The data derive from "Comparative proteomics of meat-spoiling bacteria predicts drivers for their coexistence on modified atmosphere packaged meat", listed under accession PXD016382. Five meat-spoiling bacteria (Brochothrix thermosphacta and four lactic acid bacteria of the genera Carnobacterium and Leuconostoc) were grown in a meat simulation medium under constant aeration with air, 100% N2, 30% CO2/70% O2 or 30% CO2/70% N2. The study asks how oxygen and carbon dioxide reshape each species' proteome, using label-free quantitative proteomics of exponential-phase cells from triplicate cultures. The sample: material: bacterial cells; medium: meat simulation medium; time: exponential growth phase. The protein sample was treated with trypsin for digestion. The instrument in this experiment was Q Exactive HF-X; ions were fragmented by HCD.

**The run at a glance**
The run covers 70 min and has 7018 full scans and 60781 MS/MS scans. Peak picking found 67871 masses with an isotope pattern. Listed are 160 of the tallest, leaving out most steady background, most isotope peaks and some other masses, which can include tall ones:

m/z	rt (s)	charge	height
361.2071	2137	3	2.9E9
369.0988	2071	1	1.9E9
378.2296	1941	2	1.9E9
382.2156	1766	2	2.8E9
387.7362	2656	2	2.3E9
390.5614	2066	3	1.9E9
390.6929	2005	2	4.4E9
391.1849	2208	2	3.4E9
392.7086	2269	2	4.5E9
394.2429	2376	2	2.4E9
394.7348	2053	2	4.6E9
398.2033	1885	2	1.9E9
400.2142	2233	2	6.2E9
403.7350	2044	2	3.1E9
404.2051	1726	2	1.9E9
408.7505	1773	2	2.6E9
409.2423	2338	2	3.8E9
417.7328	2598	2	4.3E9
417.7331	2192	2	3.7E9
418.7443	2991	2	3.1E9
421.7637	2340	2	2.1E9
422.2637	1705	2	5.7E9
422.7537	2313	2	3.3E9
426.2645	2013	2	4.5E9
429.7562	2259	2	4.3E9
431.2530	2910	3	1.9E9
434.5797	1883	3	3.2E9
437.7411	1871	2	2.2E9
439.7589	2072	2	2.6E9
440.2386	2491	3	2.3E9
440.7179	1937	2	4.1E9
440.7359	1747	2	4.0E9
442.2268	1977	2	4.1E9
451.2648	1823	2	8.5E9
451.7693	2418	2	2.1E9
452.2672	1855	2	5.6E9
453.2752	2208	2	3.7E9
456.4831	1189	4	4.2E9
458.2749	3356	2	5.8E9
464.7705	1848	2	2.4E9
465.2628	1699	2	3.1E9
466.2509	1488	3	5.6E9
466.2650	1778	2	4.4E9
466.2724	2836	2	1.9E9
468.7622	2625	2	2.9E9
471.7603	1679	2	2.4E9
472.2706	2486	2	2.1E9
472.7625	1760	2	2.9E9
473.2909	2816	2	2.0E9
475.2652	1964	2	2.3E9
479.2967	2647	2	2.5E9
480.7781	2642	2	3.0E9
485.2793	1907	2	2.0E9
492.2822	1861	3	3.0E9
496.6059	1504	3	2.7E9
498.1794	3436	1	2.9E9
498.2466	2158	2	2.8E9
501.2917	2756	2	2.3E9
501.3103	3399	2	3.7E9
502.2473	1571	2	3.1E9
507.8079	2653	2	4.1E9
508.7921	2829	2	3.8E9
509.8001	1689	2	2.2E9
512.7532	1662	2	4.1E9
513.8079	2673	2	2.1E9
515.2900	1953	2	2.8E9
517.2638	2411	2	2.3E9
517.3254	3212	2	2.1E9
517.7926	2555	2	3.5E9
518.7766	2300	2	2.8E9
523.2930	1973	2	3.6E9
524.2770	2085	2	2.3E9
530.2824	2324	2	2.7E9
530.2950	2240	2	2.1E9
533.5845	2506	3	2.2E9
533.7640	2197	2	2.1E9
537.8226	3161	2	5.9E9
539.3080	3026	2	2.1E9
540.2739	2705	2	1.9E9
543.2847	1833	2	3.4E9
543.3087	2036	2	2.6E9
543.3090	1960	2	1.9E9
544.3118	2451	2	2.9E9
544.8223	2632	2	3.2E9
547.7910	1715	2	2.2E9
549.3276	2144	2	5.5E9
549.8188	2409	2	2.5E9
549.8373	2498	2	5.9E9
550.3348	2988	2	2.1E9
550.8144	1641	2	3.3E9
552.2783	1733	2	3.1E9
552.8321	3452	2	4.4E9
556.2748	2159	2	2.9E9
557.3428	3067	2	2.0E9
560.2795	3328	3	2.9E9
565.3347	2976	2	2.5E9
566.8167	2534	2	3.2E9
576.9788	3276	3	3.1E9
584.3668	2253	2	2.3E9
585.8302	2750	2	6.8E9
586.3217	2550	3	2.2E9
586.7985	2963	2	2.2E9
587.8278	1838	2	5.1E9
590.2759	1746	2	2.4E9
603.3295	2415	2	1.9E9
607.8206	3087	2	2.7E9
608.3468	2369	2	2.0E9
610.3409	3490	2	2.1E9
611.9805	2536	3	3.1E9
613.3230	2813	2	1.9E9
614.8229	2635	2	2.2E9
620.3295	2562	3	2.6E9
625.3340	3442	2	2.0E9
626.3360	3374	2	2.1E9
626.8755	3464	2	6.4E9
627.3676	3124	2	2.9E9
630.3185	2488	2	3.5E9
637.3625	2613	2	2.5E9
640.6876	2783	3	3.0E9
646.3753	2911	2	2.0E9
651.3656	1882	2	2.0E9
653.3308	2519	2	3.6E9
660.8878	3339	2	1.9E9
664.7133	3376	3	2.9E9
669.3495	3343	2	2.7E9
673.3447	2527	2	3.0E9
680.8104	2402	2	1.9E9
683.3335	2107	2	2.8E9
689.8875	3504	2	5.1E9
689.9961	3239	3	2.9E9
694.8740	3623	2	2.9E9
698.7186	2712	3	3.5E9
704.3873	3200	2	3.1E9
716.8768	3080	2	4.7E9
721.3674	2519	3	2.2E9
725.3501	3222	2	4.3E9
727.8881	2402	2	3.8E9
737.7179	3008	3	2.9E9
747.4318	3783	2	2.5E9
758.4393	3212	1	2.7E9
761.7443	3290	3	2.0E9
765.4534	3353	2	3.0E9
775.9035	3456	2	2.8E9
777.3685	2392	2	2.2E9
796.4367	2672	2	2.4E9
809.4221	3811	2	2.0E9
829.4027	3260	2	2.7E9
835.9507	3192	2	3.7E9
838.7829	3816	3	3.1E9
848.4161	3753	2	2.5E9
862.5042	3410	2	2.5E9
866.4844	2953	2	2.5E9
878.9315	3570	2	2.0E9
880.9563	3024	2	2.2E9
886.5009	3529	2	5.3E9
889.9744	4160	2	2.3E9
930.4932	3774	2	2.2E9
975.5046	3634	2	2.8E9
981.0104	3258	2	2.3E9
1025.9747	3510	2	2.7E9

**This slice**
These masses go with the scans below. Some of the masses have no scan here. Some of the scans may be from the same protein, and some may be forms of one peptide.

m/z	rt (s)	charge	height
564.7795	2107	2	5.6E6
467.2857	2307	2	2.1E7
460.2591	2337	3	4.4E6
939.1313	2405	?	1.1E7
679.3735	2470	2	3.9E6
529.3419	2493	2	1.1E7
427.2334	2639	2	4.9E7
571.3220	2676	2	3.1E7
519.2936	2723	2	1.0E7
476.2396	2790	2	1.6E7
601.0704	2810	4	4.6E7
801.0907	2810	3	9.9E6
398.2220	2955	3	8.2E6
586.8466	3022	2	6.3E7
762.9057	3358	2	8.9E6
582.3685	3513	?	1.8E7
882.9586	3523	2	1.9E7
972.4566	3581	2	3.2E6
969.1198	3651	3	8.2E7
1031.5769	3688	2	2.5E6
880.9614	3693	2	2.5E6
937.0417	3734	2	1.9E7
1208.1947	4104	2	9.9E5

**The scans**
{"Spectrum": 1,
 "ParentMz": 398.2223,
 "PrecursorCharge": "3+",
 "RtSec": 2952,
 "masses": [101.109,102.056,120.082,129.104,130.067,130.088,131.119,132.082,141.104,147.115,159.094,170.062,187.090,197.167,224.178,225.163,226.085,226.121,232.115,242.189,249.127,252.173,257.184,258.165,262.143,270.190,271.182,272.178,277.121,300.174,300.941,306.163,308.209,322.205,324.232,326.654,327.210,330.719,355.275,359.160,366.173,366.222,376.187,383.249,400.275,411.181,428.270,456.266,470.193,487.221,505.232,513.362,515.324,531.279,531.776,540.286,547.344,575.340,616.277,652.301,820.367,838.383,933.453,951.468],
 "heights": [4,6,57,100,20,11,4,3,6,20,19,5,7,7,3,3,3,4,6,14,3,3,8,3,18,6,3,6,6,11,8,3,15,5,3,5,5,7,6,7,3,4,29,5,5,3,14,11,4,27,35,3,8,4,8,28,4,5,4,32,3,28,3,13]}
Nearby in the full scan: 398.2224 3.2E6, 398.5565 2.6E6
Matched peaks:
147.115	y1 +K
262.143	y2 +D
376.187	y3 +N
505.232	y4 +E
652.301	y5 +F
326.654	y5²⁺
838.383	y6 +W
951.468	y7 +L
540.286	y8²⁺ +K
242.189	b2 +IK
355.275	b3 +L
271.182	b4²⁺ +W
129.104	y1-H2O
130.088	y1-NH3
359.160	y3-NH3
487.221	y4-H2O
820.367	y6-H2O
411.181	y6-NH3²⁺
933.453	y7-H2O
531.279	y8-H2O²⁺
531.776	y8-NH3²⁺
224.178	b2-H2O
225.163	b2-NH3
249.127	internal FE-CO
272.178	internal LW-CO
277.121	internal FE
300.174	internal LW
428.270	internal KLW
575.340	internal KLWF
101.109	imm. K
102.056	imm. E
120.082	imm. F
159.094	imm. W
Candidate sequences: {"IKLWFENDK": 0.99}
Protein: GTP cyclohydrolase 1 type 2 homolog (KII88_06235, A0AB35G0B5)

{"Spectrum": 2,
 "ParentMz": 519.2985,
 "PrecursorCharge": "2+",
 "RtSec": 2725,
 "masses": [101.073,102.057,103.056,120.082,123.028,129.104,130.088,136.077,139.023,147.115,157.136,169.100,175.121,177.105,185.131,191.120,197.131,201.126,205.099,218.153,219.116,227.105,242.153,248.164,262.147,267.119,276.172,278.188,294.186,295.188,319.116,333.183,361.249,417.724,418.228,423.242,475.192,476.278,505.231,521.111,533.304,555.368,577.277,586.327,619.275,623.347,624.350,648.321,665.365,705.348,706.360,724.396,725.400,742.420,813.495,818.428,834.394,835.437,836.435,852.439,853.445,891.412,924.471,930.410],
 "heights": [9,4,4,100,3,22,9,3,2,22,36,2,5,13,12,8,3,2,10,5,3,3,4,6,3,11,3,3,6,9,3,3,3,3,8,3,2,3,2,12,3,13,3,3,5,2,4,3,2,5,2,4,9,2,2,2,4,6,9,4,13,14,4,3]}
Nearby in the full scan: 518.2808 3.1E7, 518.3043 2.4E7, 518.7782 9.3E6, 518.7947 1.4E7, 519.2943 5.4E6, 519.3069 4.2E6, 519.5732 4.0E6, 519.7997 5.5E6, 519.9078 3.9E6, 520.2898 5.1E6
Matched peaks:
147.115	y1 +K
248.164	y2 +T
361.249	y3 +L
476.278	y4 +D
623.347	y5 +F
724.396	y6 +T
185.131	b2 +AL
129.104	y1-H2O
130.088	y1-NH3
835.437	y7-NH3
417.724	y7-H2O²⁺
157.136	a2
242.153	internal LQ
101.073	imm. Q
120.082	imm. F
418.228	y7-H2O²⁺+i
624.350	y5+i
725.400	y6+i
836.435	y7-NH3+i
Candidate sequences: {"ALQTFDLTK selected as M+1": 0.85, "ALQ[Deamidated]TFDLTK": 0.15}
Protein: UDP-N-acetylmuramoyl-tripeptide--D-alanyl-D-alanine ligase (murF, A0AB35FXB3)

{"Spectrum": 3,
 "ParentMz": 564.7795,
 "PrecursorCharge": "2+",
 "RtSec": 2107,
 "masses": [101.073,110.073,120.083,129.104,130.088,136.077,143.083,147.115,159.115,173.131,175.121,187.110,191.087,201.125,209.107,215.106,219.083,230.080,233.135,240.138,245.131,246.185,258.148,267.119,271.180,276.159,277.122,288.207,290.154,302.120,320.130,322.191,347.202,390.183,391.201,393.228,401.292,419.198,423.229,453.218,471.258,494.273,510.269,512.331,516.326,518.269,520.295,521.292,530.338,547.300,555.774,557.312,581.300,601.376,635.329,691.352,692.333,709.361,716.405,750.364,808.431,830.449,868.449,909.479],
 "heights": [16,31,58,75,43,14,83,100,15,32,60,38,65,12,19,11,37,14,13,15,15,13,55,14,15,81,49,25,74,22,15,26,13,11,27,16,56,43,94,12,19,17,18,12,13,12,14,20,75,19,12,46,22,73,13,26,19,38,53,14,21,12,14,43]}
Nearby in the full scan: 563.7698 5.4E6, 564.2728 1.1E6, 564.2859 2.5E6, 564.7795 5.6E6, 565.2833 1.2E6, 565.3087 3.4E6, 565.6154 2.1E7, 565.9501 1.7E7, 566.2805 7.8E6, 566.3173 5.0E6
Matched peaks:
147.115	y1 +K
276.159	y2 +E
581.300	y5 +AYA
709.361	y6 +Q
808.431	y7 +V
909.479	y8 +T
219.083	b2 +SM
320.130	b3 +T
419.198	b4 +V
129.104	y1-H2O
130.088	y1-NH3
258.148	y2-H2O
691.352	y6-H2O
692.333	y6-NH3
302.120	b3-H2O
191.087	a2
101.073	imm. Q
136.077	imm. Y
Candidate sequences: {"SMTVQAYAEK selected as M+1": 0.99}
Protein: GTP cyclohydrolase 1 type 2 homolog (KII88_06235, A0AB35G0B5)

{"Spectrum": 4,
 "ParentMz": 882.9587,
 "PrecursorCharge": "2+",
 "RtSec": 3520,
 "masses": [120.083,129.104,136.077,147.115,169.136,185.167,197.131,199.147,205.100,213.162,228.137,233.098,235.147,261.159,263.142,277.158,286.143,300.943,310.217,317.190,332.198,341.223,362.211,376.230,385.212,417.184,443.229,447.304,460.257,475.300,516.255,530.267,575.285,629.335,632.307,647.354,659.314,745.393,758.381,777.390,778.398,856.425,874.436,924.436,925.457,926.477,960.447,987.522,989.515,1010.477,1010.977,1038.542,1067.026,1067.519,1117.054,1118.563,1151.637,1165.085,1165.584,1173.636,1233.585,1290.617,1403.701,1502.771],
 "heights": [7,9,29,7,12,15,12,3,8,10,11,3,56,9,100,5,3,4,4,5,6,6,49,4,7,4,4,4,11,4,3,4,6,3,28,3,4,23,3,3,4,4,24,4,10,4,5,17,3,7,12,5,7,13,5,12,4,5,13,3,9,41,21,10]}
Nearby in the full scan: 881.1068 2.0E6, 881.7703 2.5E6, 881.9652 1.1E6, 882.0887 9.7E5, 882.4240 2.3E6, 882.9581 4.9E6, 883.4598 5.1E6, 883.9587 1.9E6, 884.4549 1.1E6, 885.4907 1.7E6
Matched peaks:
147.115	y1 +K
261.159	y2 +N
332.198	y3 +A
460.257	y4 +Q
575.285	y5 +D
632.307	y6 +G
745.393	y7 +L
874.436	y8 +E
987.522	y9 +L
1118.563	y10 +M
1233.585	y11 +D
1290.617	y12 +G
1403.701	y13 +L
1502.771	y14 +V
263.142	b2 +YV
362.211	b3 +V
475.300	b4 +L
647.354	b6 +GD
129.104	y1-H2O
443.229	y4-NH3
856.425	y8-H2O
629.335	b6-H2O
235.147	a2
447.304	a4
185.167	internal VL-CO
199.147	internal VV
213.162	internal VL
286.143	internal LGD
385.212	internal VLGD
417.184	internal LGDM
136.077	imm. Y
Candidate sequences: {"YVVLGDMLELGDQANK": 0.99}
Protein: UDP-N-acetylmuramoyl-tripeptide--D-alanyl-D-alanine ligase (murF, A0AB35FXB3)

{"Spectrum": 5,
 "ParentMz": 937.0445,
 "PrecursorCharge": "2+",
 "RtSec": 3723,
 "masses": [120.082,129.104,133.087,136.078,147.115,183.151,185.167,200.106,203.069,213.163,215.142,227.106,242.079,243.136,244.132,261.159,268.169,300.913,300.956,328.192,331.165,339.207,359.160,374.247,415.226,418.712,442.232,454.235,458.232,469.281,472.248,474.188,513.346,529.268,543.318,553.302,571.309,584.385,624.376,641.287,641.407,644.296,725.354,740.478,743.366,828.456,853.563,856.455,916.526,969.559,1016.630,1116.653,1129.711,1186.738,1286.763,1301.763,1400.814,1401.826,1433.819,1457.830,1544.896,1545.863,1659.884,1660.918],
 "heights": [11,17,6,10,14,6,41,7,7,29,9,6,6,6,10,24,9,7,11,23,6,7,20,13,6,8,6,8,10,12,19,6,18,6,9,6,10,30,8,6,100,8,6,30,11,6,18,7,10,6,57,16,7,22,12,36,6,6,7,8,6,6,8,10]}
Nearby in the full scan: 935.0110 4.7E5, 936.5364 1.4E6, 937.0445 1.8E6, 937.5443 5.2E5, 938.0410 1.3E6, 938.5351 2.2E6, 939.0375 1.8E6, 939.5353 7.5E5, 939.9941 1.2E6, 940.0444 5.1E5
Matched peaks:
147.115	y1 +K
261.159	y2 +N
374.247	y3 +L
584.385	y5 +PL
641.407	y6 +G
740.478	y7 +V
853.563	y8 +L
1016.630	y9 +Y
1129.711	y10 +I
1186.738	y11 +G
1301.763	y12 +D
1544.896	y15 +SGV
213.163	b2 +VL
328.192	b3 +D
415.226	b4 +S
472.248	b5 +G
743.366	b8 +VDG
856.455	b9 +I
129.104	y1-H2O
244.132	y2-NH3
624.376	y6-NH3
454.235	b5-H2O
553.302	b6-H2O
725.354	b8-H2O
185.167	a2
828.456	a9
203.069	internal DS
268.169	internal GPL
359.160	internal DSGV
136.078	imm. Y
Candidate sequences: {"VLDSGVDGIYLVGPLLNK selected as M+1": 0.99}
Protein: UDP-N-acetylmuramoyl-tripeptide--D-alanyl-D-alanine ligase (murF, A0AB35FXB3)

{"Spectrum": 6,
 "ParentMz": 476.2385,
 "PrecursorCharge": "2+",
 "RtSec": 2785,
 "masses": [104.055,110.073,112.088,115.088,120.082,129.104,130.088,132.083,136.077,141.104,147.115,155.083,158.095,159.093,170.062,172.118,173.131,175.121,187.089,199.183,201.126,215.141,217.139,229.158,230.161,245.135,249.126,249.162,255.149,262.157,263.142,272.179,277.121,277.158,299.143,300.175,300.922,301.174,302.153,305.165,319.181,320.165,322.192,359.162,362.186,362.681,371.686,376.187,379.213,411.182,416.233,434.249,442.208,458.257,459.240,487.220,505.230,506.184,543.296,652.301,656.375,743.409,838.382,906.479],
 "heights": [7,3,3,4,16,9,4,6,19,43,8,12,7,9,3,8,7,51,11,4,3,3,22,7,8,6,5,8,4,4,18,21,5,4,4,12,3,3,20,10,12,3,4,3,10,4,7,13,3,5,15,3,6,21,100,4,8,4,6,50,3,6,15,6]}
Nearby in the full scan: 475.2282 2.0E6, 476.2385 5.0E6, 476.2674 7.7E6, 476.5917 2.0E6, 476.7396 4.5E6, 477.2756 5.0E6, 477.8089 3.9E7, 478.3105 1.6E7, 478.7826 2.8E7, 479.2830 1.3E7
Compared with scan 1, the neutral mass is about 241.18 Da lighter. Shared peaks include scan 1's y1, y3, y4, y5 and y6.
Matched peaks:
147.115	y1 +K
376.187	y3 +ND
505.230	y4 +E
652.301	y5 +F
838.382	y6 +W
300.175	b2 +LW
129.104	y1-H2O
130.088	y1-NH3
359.162	y3-NH3
487.220	y4-H2O
411.182	y6-NH3²⁺
272.179	a2
120.082	imm. F
159.093	imm. W
Candidate sequences: {"LWFENDK": 0.99}
Protein: GTP cyclohydrolase 1 type 2 homolog (KII88_06235, A0AB35G0B5)

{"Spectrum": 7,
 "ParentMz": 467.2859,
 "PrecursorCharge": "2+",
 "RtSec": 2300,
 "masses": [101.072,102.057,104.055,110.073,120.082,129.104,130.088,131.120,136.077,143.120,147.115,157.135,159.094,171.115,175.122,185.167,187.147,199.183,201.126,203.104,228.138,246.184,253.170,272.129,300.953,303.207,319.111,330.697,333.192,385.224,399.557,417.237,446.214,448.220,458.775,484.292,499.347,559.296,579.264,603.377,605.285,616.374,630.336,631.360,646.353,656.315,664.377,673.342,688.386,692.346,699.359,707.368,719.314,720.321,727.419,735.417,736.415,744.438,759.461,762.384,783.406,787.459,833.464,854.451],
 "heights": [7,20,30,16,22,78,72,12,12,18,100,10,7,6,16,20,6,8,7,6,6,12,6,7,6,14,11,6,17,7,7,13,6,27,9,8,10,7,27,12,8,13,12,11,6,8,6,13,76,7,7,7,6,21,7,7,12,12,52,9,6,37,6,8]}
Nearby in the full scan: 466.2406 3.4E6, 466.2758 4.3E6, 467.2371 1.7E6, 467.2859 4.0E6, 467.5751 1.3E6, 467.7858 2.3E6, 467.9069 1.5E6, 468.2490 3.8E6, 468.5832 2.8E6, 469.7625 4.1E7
Matched peaks:
147.115	y1 +K
246.184	y2 +V
303.207	y3 +G
664.377	y6 +DVF
385.224	b3 +IRD
484.292	b4 +V
631.360	b5 +F
688.386	b6 +G
787.459	b7 +V
129.104	y1-H2O
130.088	y1-NH3
646.353	y6-H2O
253.170	b2-NH3
759.461	a7
458.775	parent-NH3²⁺
120.082	imm. F
Candidate sequences: {"IRDVFGVK": 0.99}
Protein: GTP cyclohydrolase 1 type 2 homolog (KII88_06235, A0AB35G0B5)

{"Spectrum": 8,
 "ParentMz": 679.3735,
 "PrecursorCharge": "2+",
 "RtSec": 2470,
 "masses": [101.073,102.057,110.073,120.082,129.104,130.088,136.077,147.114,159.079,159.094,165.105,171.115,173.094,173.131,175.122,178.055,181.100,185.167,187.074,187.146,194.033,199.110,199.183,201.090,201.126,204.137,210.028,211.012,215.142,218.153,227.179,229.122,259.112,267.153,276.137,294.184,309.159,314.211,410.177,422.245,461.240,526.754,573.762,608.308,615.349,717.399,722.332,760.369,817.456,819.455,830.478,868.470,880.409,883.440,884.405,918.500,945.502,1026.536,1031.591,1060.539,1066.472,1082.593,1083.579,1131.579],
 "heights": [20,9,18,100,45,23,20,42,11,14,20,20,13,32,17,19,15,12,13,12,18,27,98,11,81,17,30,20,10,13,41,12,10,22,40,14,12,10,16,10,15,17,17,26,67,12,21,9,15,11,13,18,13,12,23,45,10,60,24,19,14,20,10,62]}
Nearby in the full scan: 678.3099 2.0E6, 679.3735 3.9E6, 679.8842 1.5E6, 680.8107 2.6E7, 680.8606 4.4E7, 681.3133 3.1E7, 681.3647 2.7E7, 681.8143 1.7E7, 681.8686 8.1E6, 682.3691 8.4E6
Matched peaks:
147.114	y1 +K
717.399	y6
830.478	y7 +L
945.502	y8 +D
1060.539	y9 +N[Deamidated]
1131.579	y10 +A
227.179	b2 +II
1083.579	b10
129.104	y1-H2O
130.088	y1-NH3
199.183	a2
101.073	imm. Q
Candidate sequences: {"IIAN[Deamidated]DLNQSIQK": 0.90}
Protein: GTP cyclohydrolase 1 type 2 homolog (KII88_06235, A0AB35G0B5)

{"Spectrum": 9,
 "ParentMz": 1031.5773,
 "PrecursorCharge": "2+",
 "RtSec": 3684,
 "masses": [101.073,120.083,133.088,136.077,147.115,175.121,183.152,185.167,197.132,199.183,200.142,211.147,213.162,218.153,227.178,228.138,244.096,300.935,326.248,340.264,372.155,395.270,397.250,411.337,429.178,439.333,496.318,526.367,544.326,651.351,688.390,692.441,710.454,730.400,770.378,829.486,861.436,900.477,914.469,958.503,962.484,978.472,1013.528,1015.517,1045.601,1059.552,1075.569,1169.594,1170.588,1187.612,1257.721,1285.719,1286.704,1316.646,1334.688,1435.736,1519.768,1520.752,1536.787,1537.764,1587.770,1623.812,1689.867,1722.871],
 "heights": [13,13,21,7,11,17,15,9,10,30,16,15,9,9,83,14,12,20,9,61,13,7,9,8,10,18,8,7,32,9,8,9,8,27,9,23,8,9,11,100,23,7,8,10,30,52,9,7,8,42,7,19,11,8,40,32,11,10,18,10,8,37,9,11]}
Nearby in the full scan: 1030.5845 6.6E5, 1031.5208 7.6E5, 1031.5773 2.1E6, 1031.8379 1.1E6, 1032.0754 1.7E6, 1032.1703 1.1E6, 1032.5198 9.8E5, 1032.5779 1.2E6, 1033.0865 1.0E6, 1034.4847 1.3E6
Matched peaks:
175.121	y1 +R
544.326	y5
730.400	y6 +W
958.503	y8 +PM
1059.552	y9 +T
1187.612	y10 +Q
1334.688	y11 +F
1435.736	y12 +T
1536.787	y13 +T
1623.812	y14 +S
1722.871	y15 +V
227.178	b2 +II
340.264	b3 +I
439.333	b4 +V
526.367	b5 +S
1169.594	y10-H2O
1170.588	y10-NH3
1519.768	y13-NH3
710.454	b7-H2O
199.183	a2
411.337	a4
185.167	internal IV-CO
213.162	internal IV
326.248	internal IIV
101.073	imm. Q
120.083	imm. F
Candidate sequences: {"IIIVSTTFQTPMWGNVVR": 0.99}
Protein: SGNH/GDSL hydrolase family protein (KII88_00800, A0AB35FWZ5)

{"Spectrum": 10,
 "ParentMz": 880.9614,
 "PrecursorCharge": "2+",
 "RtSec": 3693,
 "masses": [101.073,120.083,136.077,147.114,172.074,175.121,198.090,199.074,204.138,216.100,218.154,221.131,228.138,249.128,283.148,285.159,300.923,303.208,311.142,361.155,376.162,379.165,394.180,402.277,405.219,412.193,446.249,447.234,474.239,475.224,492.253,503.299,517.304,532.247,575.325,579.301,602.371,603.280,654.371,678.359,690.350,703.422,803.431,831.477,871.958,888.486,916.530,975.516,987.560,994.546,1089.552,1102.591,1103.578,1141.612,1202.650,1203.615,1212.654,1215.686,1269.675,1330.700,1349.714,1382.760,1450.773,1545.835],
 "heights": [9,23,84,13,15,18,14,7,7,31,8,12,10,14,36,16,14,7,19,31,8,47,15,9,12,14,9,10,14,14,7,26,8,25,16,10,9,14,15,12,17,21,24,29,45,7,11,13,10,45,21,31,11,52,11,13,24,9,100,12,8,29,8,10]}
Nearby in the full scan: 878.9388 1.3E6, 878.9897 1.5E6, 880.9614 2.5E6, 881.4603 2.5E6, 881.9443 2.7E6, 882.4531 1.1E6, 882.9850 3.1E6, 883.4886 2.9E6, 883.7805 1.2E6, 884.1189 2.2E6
Matched peaks:
175.121	y1 +R
503.299	y4 +SQL
602.371	y5 +V
703.422	y6 +T
831.477	y7 +Q
994.546	y8 +Y
1141.612	y9 +F
1212.654	y10 +A
1269.675	y11 +G
1382.760	y12 +I
1545.835	y13 +Y
216.100	b2 +QS
379.165	b3 +Y
492.253	b4 +I
198.090	b2-H2O
199.074	b2-NH3
361.155	b3-H2O
474.239	b4-H2O
475.224	b4-NH3
532.247	b5-NH3
603.280	b6-NH3
101.073	a1
871.958	parent-H2O²⁺
283.148	internal FY-CO
311.142	internal FY
405.219	internal YIGA
120.083	imm. F
136.077	imm. Y
Candidate sequences: {"QSYIGAFYQTVSQLR": 0.99}
Protein: SGNH/GDSL hydrolase family protein (KII88_00800, A0AB35FWZ5)
Another precursor seems to contribute: GNLM[Oxidation]DIDAIIDGLNSGK/2 at m/z 881.45, with y1 147.114, b2 172.074, y2 204.138, b3 285.159, y6 575.325, y7 690.350, y8 803.431, y10 987.560, y11 1102.591, y13 1330.700

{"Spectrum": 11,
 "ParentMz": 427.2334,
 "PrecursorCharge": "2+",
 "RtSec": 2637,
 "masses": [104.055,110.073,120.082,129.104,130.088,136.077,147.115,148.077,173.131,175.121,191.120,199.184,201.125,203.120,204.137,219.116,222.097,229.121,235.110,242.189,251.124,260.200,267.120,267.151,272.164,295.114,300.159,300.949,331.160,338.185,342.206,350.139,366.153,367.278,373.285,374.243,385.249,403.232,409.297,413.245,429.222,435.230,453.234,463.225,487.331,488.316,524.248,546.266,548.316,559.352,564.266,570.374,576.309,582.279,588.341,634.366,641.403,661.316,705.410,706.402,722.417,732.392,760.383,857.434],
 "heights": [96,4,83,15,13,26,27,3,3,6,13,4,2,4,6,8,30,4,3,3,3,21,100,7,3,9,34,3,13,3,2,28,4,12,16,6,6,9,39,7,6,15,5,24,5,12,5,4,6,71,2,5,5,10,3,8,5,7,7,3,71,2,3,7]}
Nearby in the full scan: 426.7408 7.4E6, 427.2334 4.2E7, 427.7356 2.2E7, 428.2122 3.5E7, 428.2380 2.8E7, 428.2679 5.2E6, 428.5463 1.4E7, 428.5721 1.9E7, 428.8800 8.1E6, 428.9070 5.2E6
Matched peaks:
147.115	y1 +K
260.200	y2 +I
373.285	y3 +L
488.316	y4 +D
559.352	y5 +A
722.417	y6 +Y
295.114	b2 +MY
366.153	b3 +A
129.104	y1-H2O
130.088	y1-NH3
242.189	y2-H2O
267.120	a2
201.125	internal DL-CO
229.121	internal DL
235.110	internal YA
300.159	internal ADL
342.206	internal DLI
350.139	internal YAD
413.245	internal ADLI
463.225	internal YADL
104.055	imm. M
136.077	imm. Y
Candidate sequences: {"MYADLIK": 0.99}
Protein: GTP cyclohydrolase 1 type 2 homolog (KII88_06235, A0AB35G0B5)

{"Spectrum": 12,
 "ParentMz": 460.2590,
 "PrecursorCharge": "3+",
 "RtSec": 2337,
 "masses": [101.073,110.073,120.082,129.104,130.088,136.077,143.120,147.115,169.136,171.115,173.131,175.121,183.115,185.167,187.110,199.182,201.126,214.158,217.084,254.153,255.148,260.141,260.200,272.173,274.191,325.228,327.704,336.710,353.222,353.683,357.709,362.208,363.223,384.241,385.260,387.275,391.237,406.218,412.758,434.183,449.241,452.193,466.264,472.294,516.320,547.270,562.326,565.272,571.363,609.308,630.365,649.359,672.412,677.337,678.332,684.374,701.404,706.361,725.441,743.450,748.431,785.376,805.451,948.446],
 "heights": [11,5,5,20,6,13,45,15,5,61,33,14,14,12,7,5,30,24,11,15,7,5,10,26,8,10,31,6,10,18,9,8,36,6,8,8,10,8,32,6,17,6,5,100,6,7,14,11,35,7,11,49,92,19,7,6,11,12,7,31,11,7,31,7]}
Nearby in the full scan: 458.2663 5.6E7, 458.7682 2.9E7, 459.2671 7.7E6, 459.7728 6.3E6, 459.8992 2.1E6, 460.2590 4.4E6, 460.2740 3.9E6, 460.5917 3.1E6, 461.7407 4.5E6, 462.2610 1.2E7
Matched peaks:
175.121	y1 +R
274.191	y2 +V
387.275	y3 +I
516.320	y4 +E
630.365	y5 +N
701.404	y6 +A
452.193	b4
684.374	y6-NH3
434.183	b4-H2O
547.270	b5-H2O
101.073	imm. Q
110.073	imm. H
Candidate sequences: {"EGHQIIANEIVR": 0.90}
Protein: SGNH/GDSL hydrolase family protein (KII88_00800, A0AB35FWZ5)
Another precursor seems to contribute: LGVSLSGTGK/2 at m/z 459.77, with y1 147.115, b2 171.115, y4 362.208, y5 449.241, y6 562.326, y7 649.359, y8 748.431, y9 805.451

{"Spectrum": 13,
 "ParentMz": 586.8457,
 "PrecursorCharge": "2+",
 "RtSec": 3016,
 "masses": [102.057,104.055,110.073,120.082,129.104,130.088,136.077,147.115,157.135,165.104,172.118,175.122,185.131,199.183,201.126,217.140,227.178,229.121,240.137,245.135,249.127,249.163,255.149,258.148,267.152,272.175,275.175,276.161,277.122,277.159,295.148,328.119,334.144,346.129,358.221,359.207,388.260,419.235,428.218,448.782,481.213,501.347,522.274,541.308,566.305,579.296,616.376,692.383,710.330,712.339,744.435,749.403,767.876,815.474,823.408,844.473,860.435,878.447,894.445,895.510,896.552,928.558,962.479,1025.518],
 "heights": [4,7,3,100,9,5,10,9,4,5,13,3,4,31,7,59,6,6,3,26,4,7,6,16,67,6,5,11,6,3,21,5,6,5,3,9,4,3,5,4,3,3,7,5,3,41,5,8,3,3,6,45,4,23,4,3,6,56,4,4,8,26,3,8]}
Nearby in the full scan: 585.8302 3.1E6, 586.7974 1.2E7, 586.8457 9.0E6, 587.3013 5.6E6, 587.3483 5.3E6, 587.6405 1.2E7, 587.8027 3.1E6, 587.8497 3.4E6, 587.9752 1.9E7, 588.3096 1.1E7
Matched peaks:
147.115	y1 +K
275.175	y2 +Q
388.260	y3 +I
501.347	y4 +L
616.376	y5 +D
744.435	y6 +Q
815.474	y7 +A
928.558	y8 +I
245.135	b2 +MI
358.221	b3 +I
129.104	y1-H2O
130.088	y1-NH3
258.148	y2-NH3
217.140	a2
428.218	internal IAQD
104.055	imm. M
Candidate sequences: {"MIIAQDLIQK": 0.99}
Protein: GTP cyclohydrolase 1 type 2 homolog (KII88_06235, A0AB35G0B5)
Another precursor seems to contribute: FFEGLGYSPR/2 at m/z 586.80, with y1 175.122, y2 272.175, b2 295.148, y3 359.207, b4 481.213, y4 522.274, y5 579.296, y6 692.383, y7 749.403, y8 878.447, y9 1025.518

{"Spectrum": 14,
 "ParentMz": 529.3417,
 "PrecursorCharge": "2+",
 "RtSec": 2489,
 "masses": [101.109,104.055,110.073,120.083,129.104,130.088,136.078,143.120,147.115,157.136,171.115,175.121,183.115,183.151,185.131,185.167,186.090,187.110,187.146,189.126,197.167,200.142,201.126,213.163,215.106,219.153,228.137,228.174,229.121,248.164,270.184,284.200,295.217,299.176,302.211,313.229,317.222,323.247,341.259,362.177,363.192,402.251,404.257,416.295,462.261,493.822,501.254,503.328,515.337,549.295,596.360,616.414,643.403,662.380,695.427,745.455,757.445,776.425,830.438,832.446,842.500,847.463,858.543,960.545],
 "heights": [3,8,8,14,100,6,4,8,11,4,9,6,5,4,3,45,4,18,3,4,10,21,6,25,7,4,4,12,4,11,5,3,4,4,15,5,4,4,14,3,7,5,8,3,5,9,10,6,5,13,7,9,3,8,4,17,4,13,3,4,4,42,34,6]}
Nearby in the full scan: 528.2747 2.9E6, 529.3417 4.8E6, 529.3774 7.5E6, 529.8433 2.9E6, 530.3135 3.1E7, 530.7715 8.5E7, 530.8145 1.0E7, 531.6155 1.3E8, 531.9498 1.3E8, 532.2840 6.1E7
Matched peaks:
147.115	y1 +K
317.222	y3 +GL
404.257	y4 +S
503.328	y5 +V
616.414	y6 +I
745.455	y7 +E
858.543	y8 +L
493.822	y9²⁺ +K
200.142	b2 +AK
313.229	b3 +L
129.104	y1-H2O
130.088	y1-NH3
183.115	b2-NH3
295.217	b3-H2O
101.109	imm. K
Candidate sequences: {"AKLEIVSGLK": 0.99}
Protein: UDP-N-acetylmuramoyl-tripeptide--D-alanyl-D-alanine ligase (murF, A0AB35FXB3)
Another precursor seems to contribute: VLANLSVDTK/2 at m/z 530.31, with b2 213.163, y2 248.164, b3 284.200, y3 363.192, y4 462.261, y5 549.295, y6 662.380, y7 776.425, y8 847.463, y9 960.545

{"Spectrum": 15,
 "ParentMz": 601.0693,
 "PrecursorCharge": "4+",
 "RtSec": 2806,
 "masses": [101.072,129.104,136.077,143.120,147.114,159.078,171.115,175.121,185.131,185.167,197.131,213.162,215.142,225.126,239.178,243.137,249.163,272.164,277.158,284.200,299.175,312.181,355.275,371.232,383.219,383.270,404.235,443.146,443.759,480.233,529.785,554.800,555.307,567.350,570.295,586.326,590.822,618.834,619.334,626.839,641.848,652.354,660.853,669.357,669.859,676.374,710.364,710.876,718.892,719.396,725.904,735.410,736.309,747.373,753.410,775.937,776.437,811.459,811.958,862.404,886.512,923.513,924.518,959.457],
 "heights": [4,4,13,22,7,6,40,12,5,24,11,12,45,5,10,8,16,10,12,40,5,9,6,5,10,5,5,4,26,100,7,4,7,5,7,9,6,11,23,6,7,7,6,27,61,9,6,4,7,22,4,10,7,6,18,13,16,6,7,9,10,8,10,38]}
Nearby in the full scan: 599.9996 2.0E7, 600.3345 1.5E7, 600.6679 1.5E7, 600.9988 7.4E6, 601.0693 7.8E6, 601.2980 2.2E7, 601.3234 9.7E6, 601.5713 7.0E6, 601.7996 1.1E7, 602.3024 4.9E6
Matched peaks:
175.121	y1 +R
312.181	y2 +H
886.512	y7
443.759	y7²⁺
529.785	y9²⁺ +GD
586.326	y10²⁺ +I
735.410	y13²⁺ +GLQ
277.158	b2 +YL
641.848	y11-NH3²⁺
775.937	y14-H2O²⁺
776.437	y14-NH3²⁺
249.163	a2
101.072	imm. Q
136.077	imm. Y
Candidate sequences: {"YLAESGDPVGLQIGDPHQVIHR": 0.90}
Protein: GTP cyclohydrolase 1 type 2 homolog (KII88_06235, A0AB35G0B5)
Another precursor seems to contribute: EIPDDDIAWK/2 at m/z 601.30, with y1 147.114, b2 243.137, y3 404.235, y6 747.373, y7 862.404, y8 959.457

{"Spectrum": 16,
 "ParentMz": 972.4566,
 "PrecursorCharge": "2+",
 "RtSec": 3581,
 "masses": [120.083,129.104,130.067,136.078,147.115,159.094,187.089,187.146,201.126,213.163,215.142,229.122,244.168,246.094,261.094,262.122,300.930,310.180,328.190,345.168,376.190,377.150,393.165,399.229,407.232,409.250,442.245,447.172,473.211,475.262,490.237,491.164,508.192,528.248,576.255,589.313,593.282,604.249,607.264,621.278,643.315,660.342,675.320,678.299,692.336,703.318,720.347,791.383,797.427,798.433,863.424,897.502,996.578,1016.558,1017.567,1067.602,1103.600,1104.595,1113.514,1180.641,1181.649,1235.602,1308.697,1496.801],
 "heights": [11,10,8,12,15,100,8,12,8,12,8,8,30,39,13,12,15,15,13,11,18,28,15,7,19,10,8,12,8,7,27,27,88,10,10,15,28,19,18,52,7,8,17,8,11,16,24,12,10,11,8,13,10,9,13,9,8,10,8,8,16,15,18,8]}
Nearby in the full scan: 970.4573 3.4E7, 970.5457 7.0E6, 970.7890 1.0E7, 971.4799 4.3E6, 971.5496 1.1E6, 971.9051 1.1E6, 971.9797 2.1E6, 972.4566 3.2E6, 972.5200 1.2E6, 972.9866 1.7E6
Matched peaks: nothing assigned
Candidate sequences: no peptide assigned

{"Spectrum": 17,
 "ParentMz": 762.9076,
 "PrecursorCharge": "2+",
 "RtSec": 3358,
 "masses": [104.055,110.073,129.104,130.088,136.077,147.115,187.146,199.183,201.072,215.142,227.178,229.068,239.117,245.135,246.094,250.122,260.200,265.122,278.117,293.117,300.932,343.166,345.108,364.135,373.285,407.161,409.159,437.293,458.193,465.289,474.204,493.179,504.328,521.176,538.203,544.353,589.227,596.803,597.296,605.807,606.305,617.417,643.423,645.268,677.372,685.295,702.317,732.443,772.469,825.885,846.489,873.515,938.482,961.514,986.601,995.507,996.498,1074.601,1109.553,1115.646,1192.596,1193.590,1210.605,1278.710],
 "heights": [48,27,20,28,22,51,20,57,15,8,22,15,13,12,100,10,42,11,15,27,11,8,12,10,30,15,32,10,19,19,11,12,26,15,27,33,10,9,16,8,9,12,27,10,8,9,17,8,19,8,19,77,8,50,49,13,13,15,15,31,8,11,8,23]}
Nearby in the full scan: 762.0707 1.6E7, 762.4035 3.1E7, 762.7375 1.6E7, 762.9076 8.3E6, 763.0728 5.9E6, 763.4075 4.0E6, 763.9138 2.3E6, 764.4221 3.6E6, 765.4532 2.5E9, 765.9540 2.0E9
Matched peaks:
147.115	y1 +K
260.200	y2 +L
373.285	y3 +I
544.353	y5 +GN
643.423	y6 +V
772.469	y7 +E
873.515	y8 +T
986.601	y9 +I
1115.646	y10 +E
1278.710	y11 +Y
246.094	b2 +MN
409.159	b3 +Y
538.203	b4 +E
129.104	y1-H2O
130.088	y1-NH3
229.068	b2-NH3
521.176	b4-NH3
187.146	internal IT-CO
199.183	internal IL-CO
215.142	internal IT
227.178	internal IL
250.122	internal NY-CO
265.122	internal YE-CO
278.117	internal NY
293.117	internal YE
407.161	internal NYE
104.055	imm. M
136.077	imm. Y
Candidate sequences: {"MNYEITEVGNILK selected as M+1": 0.99}
Protein: UDP-N-acetylmuramoyl-tripeptide--D-alanyl-D-alanine ligase (murF, A0AB35FXB3)

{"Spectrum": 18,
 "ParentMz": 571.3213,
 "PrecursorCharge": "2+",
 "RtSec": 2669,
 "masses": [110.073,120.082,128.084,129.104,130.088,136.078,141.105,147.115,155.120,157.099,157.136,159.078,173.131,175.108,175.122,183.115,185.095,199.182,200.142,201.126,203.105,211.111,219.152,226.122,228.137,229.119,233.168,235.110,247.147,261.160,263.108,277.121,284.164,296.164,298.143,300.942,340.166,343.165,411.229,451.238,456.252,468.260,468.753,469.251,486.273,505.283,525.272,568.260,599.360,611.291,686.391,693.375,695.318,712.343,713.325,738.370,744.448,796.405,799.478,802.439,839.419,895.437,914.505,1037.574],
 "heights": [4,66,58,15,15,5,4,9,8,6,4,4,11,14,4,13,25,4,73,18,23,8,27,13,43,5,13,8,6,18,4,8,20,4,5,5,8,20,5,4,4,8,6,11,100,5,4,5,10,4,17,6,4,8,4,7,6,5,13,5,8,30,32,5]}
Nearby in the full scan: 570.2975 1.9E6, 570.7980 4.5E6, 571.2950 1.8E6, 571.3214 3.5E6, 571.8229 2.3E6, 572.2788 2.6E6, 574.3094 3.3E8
Matched peaks:
147.115	y1 +K
261.160	y2 +N
486.273	y4 +PQ
599.360	y5 +I
686.391	y6 +S
799.478	y7 +L
914.505	y8 +D
228.137	b2 +NL
343.165	b3 +D
456.252	b4 +L
129.104	y1-H2O
130.088	y1-NH3
468.260	y4-H2O
469.251	y4-NH3
211.111	b2-NH3
525.272	b5-H2O
200.142	a2
173.131	internal LS-CO
183.115	internal LS-H2O
201.126	internal LS
226.122	internal PQ
229.119	internal LD
340.166	internal PQN
Candidate sequences: {"NLDLSIPQNK": 0.99}
Protein: GTP cyclohydrolase 1 type 2 homolog (KII88_06235, A0AB35G0B5)

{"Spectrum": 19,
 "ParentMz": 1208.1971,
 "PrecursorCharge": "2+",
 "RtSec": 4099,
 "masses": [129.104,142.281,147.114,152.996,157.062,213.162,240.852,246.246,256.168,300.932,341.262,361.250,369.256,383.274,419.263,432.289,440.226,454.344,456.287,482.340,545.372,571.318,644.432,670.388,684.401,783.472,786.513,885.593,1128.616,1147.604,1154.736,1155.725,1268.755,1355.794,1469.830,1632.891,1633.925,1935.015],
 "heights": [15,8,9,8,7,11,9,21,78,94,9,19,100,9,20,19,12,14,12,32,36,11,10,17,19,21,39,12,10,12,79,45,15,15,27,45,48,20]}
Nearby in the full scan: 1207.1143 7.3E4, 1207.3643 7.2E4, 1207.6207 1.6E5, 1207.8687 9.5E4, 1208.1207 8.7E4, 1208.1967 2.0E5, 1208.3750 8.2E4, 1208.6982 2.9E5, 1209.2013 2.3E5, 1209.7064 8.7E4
Matched peaks:
147.114	y1 +K
361.250	y3 +TL
432.289	y4 +A
545.372	y5 +L
644.432	y6 +V
786.513	y8 +AA
885.593	y9 +V
1154.736	y12 +PTA
1268.755	y13 +N
1355.794	y14 +S
1469.830	y15 +N
1632.891	y16 +Y
256.168	b3 +GVV
369.256	b4 +L
482.340	b5 +I
684.401	b7 +SD
783.472	b8 +V
1147.604	b11 +YNS
129.104	a2
454.344	a5
213.162	internal VL
Candidate sequences: {"GVVLISDVYNSNPTAVAAVLATLK": 0.99}
Protein: UDP-N-acetylmuramoyl-tripeptide--D-alanyl-D-alanine ligase (murF, A0AB35FXB3)

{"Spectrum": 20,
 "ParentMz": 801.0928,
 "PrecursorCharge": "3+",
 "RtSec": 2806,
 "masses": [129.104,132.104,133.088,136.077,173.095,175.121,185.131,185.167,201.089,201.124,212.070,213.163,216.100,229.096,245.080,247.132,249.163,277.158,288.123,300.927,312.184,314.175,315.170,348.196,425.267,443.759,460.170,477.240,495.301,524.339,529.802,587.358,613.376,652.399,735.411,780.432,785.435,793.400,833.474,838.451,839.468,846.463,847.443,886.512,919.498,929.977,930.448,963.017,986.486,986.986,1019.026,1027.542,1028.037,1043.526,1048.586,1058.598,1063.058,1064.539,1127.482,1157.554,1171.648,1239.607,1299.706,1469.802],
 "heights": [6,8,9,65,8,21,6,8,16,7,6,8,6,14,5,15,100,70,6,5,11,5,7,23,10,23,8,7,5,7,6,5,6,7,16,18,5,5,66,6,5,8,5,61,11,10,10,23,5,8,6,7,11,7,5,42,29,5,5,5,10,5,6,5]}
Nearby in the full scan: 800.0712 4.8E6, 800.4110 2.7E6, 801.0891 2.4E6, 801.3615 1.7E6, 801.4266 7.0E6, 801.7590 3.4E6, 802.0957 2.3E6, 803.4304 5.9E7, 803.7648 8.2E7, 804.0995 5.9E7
Same neutral mass as scan 15, in a different charge state and at about the same time. The peaks in common include scan 15's b2, y1, y2, y7, y7²⁺ and y13²⁺.
Matched peaks:
175.121	y1 +R
312.184	y2 +H
425.267	y3 +I
524.339	y4 +V
652.399	y5 +Q
886.512	y7 +PH
443.759	y7²⁺
1171.648	y10 +IGD
1299.706	y11 +Q
735.411	y13²⁺ +GL
833.474	y15²⁺ +PV
919.498	y17²⁺ +GD
963.017	y18²⁺ +S
1027.542	y19²⁺ +E
1063.058	y20²⁺ +A
277.158	b2 +YL
348.196	b3 +A
477.240	b4 +E
1019.026	y19-NH3²⁺
249.163	a2
173.095	internal AE-CO
185.131	internal LA
185.167	internal VI-CO
201.089	internal AE
213.163	internal VI
288.123	internal AES
314.175	internal LAE
495.301	internal PVGLQ
136.077	imm. Y
1028.037	y19²⁺+i
Candidate sequences: {"YLAESGDPVGLQIGDPHQVIHR": 0.99}
Protein: GTP cyclohydrolase 1 type 2 homolog (KII88_06235, A0AB35G0B5)

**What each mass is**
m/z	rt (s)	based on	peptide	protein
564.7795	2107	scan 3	SMTVQAYAEK selected as M+1	GTP cyclohydrolase 1 type 2 homolog (A0AB35G0B5)
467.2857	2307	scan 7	IRDVFGVK	GTP cyclohydrolase 1 type 2 homolog (A0AB35G0B5)
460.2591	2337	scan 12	EGHQIIANEIVR	SGNH/GDSL hydrolase family protein (A0AB35FWZ5)
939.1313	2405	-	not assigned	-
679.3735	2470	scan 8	IIAN[Deamidated]DLNQSIQK	GTP cyclohydrolase 1 type 2 homolog (A0AB35G0B5)
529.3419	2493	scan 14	AKLEIVSGLK	murF
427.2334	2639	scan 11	MYADLIK	GTP cyclohydrolase 1 type 2 homolog (A0AB35G0B5)
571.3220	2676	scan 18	NLDLSIPQNK	GTP cyclohydrolase 1 type 2 homolog (A0AB35G0B5)
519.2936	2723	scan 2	ALQTFDLTK selected as M+1	murF
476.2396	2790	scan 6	LWFENDK	GTP cyclohydrolase 1 type 2 homolog (A0AB35G0B5)
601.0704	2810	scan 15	YLAESGDPVGLQIGDPHQVIHR	GTP cyclohydrolase 1 type 2 homolog (A0AB35G0B5)
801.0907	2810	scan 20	YLAESGDPVGLQIGDPHQVIHR	GTP cyclohydrolase 1 type 2 homolog (A0AB35G0B5)
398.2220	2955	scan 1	IKLWFENDK	GTP cyclohydrolase 1 type 2 homolog (A0AB35G0B5)
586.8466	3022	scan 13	MIIAQDLIQK	GTP cyclohydrolase 1 type 2 homolog (A0AB35G0B5)
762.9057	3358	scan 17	MNYEITEVGNILK selected as M+1	murF
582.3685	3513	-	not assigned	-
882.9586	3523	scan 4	YVVLGDMLELGDQANK	murF
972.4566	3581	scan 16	not assigned	-
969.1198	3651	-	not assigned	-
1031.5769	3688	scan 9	IIIVSTTFQTPMWGNVVR	SGNH/GDSL hydrolase family protein (A0AB35FWZ5)
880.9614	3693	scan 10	QSYIGAFYQTVSQLR	SGNH/GDSL hydrolase family protein (A0AB35FWZ5)
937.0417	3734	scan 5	VLDSGVDGIYLVGPLLNK selected as M+1	murF
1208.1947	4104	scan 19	GVVLISDVYNSNPTAVAAVLATLK	murF

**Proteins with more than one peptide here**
- Scans 1, 3, 6, 7, 8, 11, 13, 15, 18 and 20: 9 peptides of GTP cyclohydrolase 1 type 2 homolog (KII88_06235, A0AB35G0B5). These scans cover residues 1-10, 18-39, 75-91, 145-162, 166-177 and 239-247 of its 264 residues.
- Scans 2, 4, 5, 14, 17 and 19: 6 peptides of UDP-N-acetylmuramoyl-tripeptide--D-alanyl-D-alanine ligase (murF, A0AB35FXB3). These scans cover residues 1-13, 200-209, 291-299, 310-333, 341-356 and 365-382 of its 441 residues.
- Scans 9, 10 and 12: 3 peptides of SGNH/GDSL hydrolase family protein (KII88_00800, A0AB35FWZ5). These scans cover residues 118-132, 140-157 and 218-229 of its 237 residues.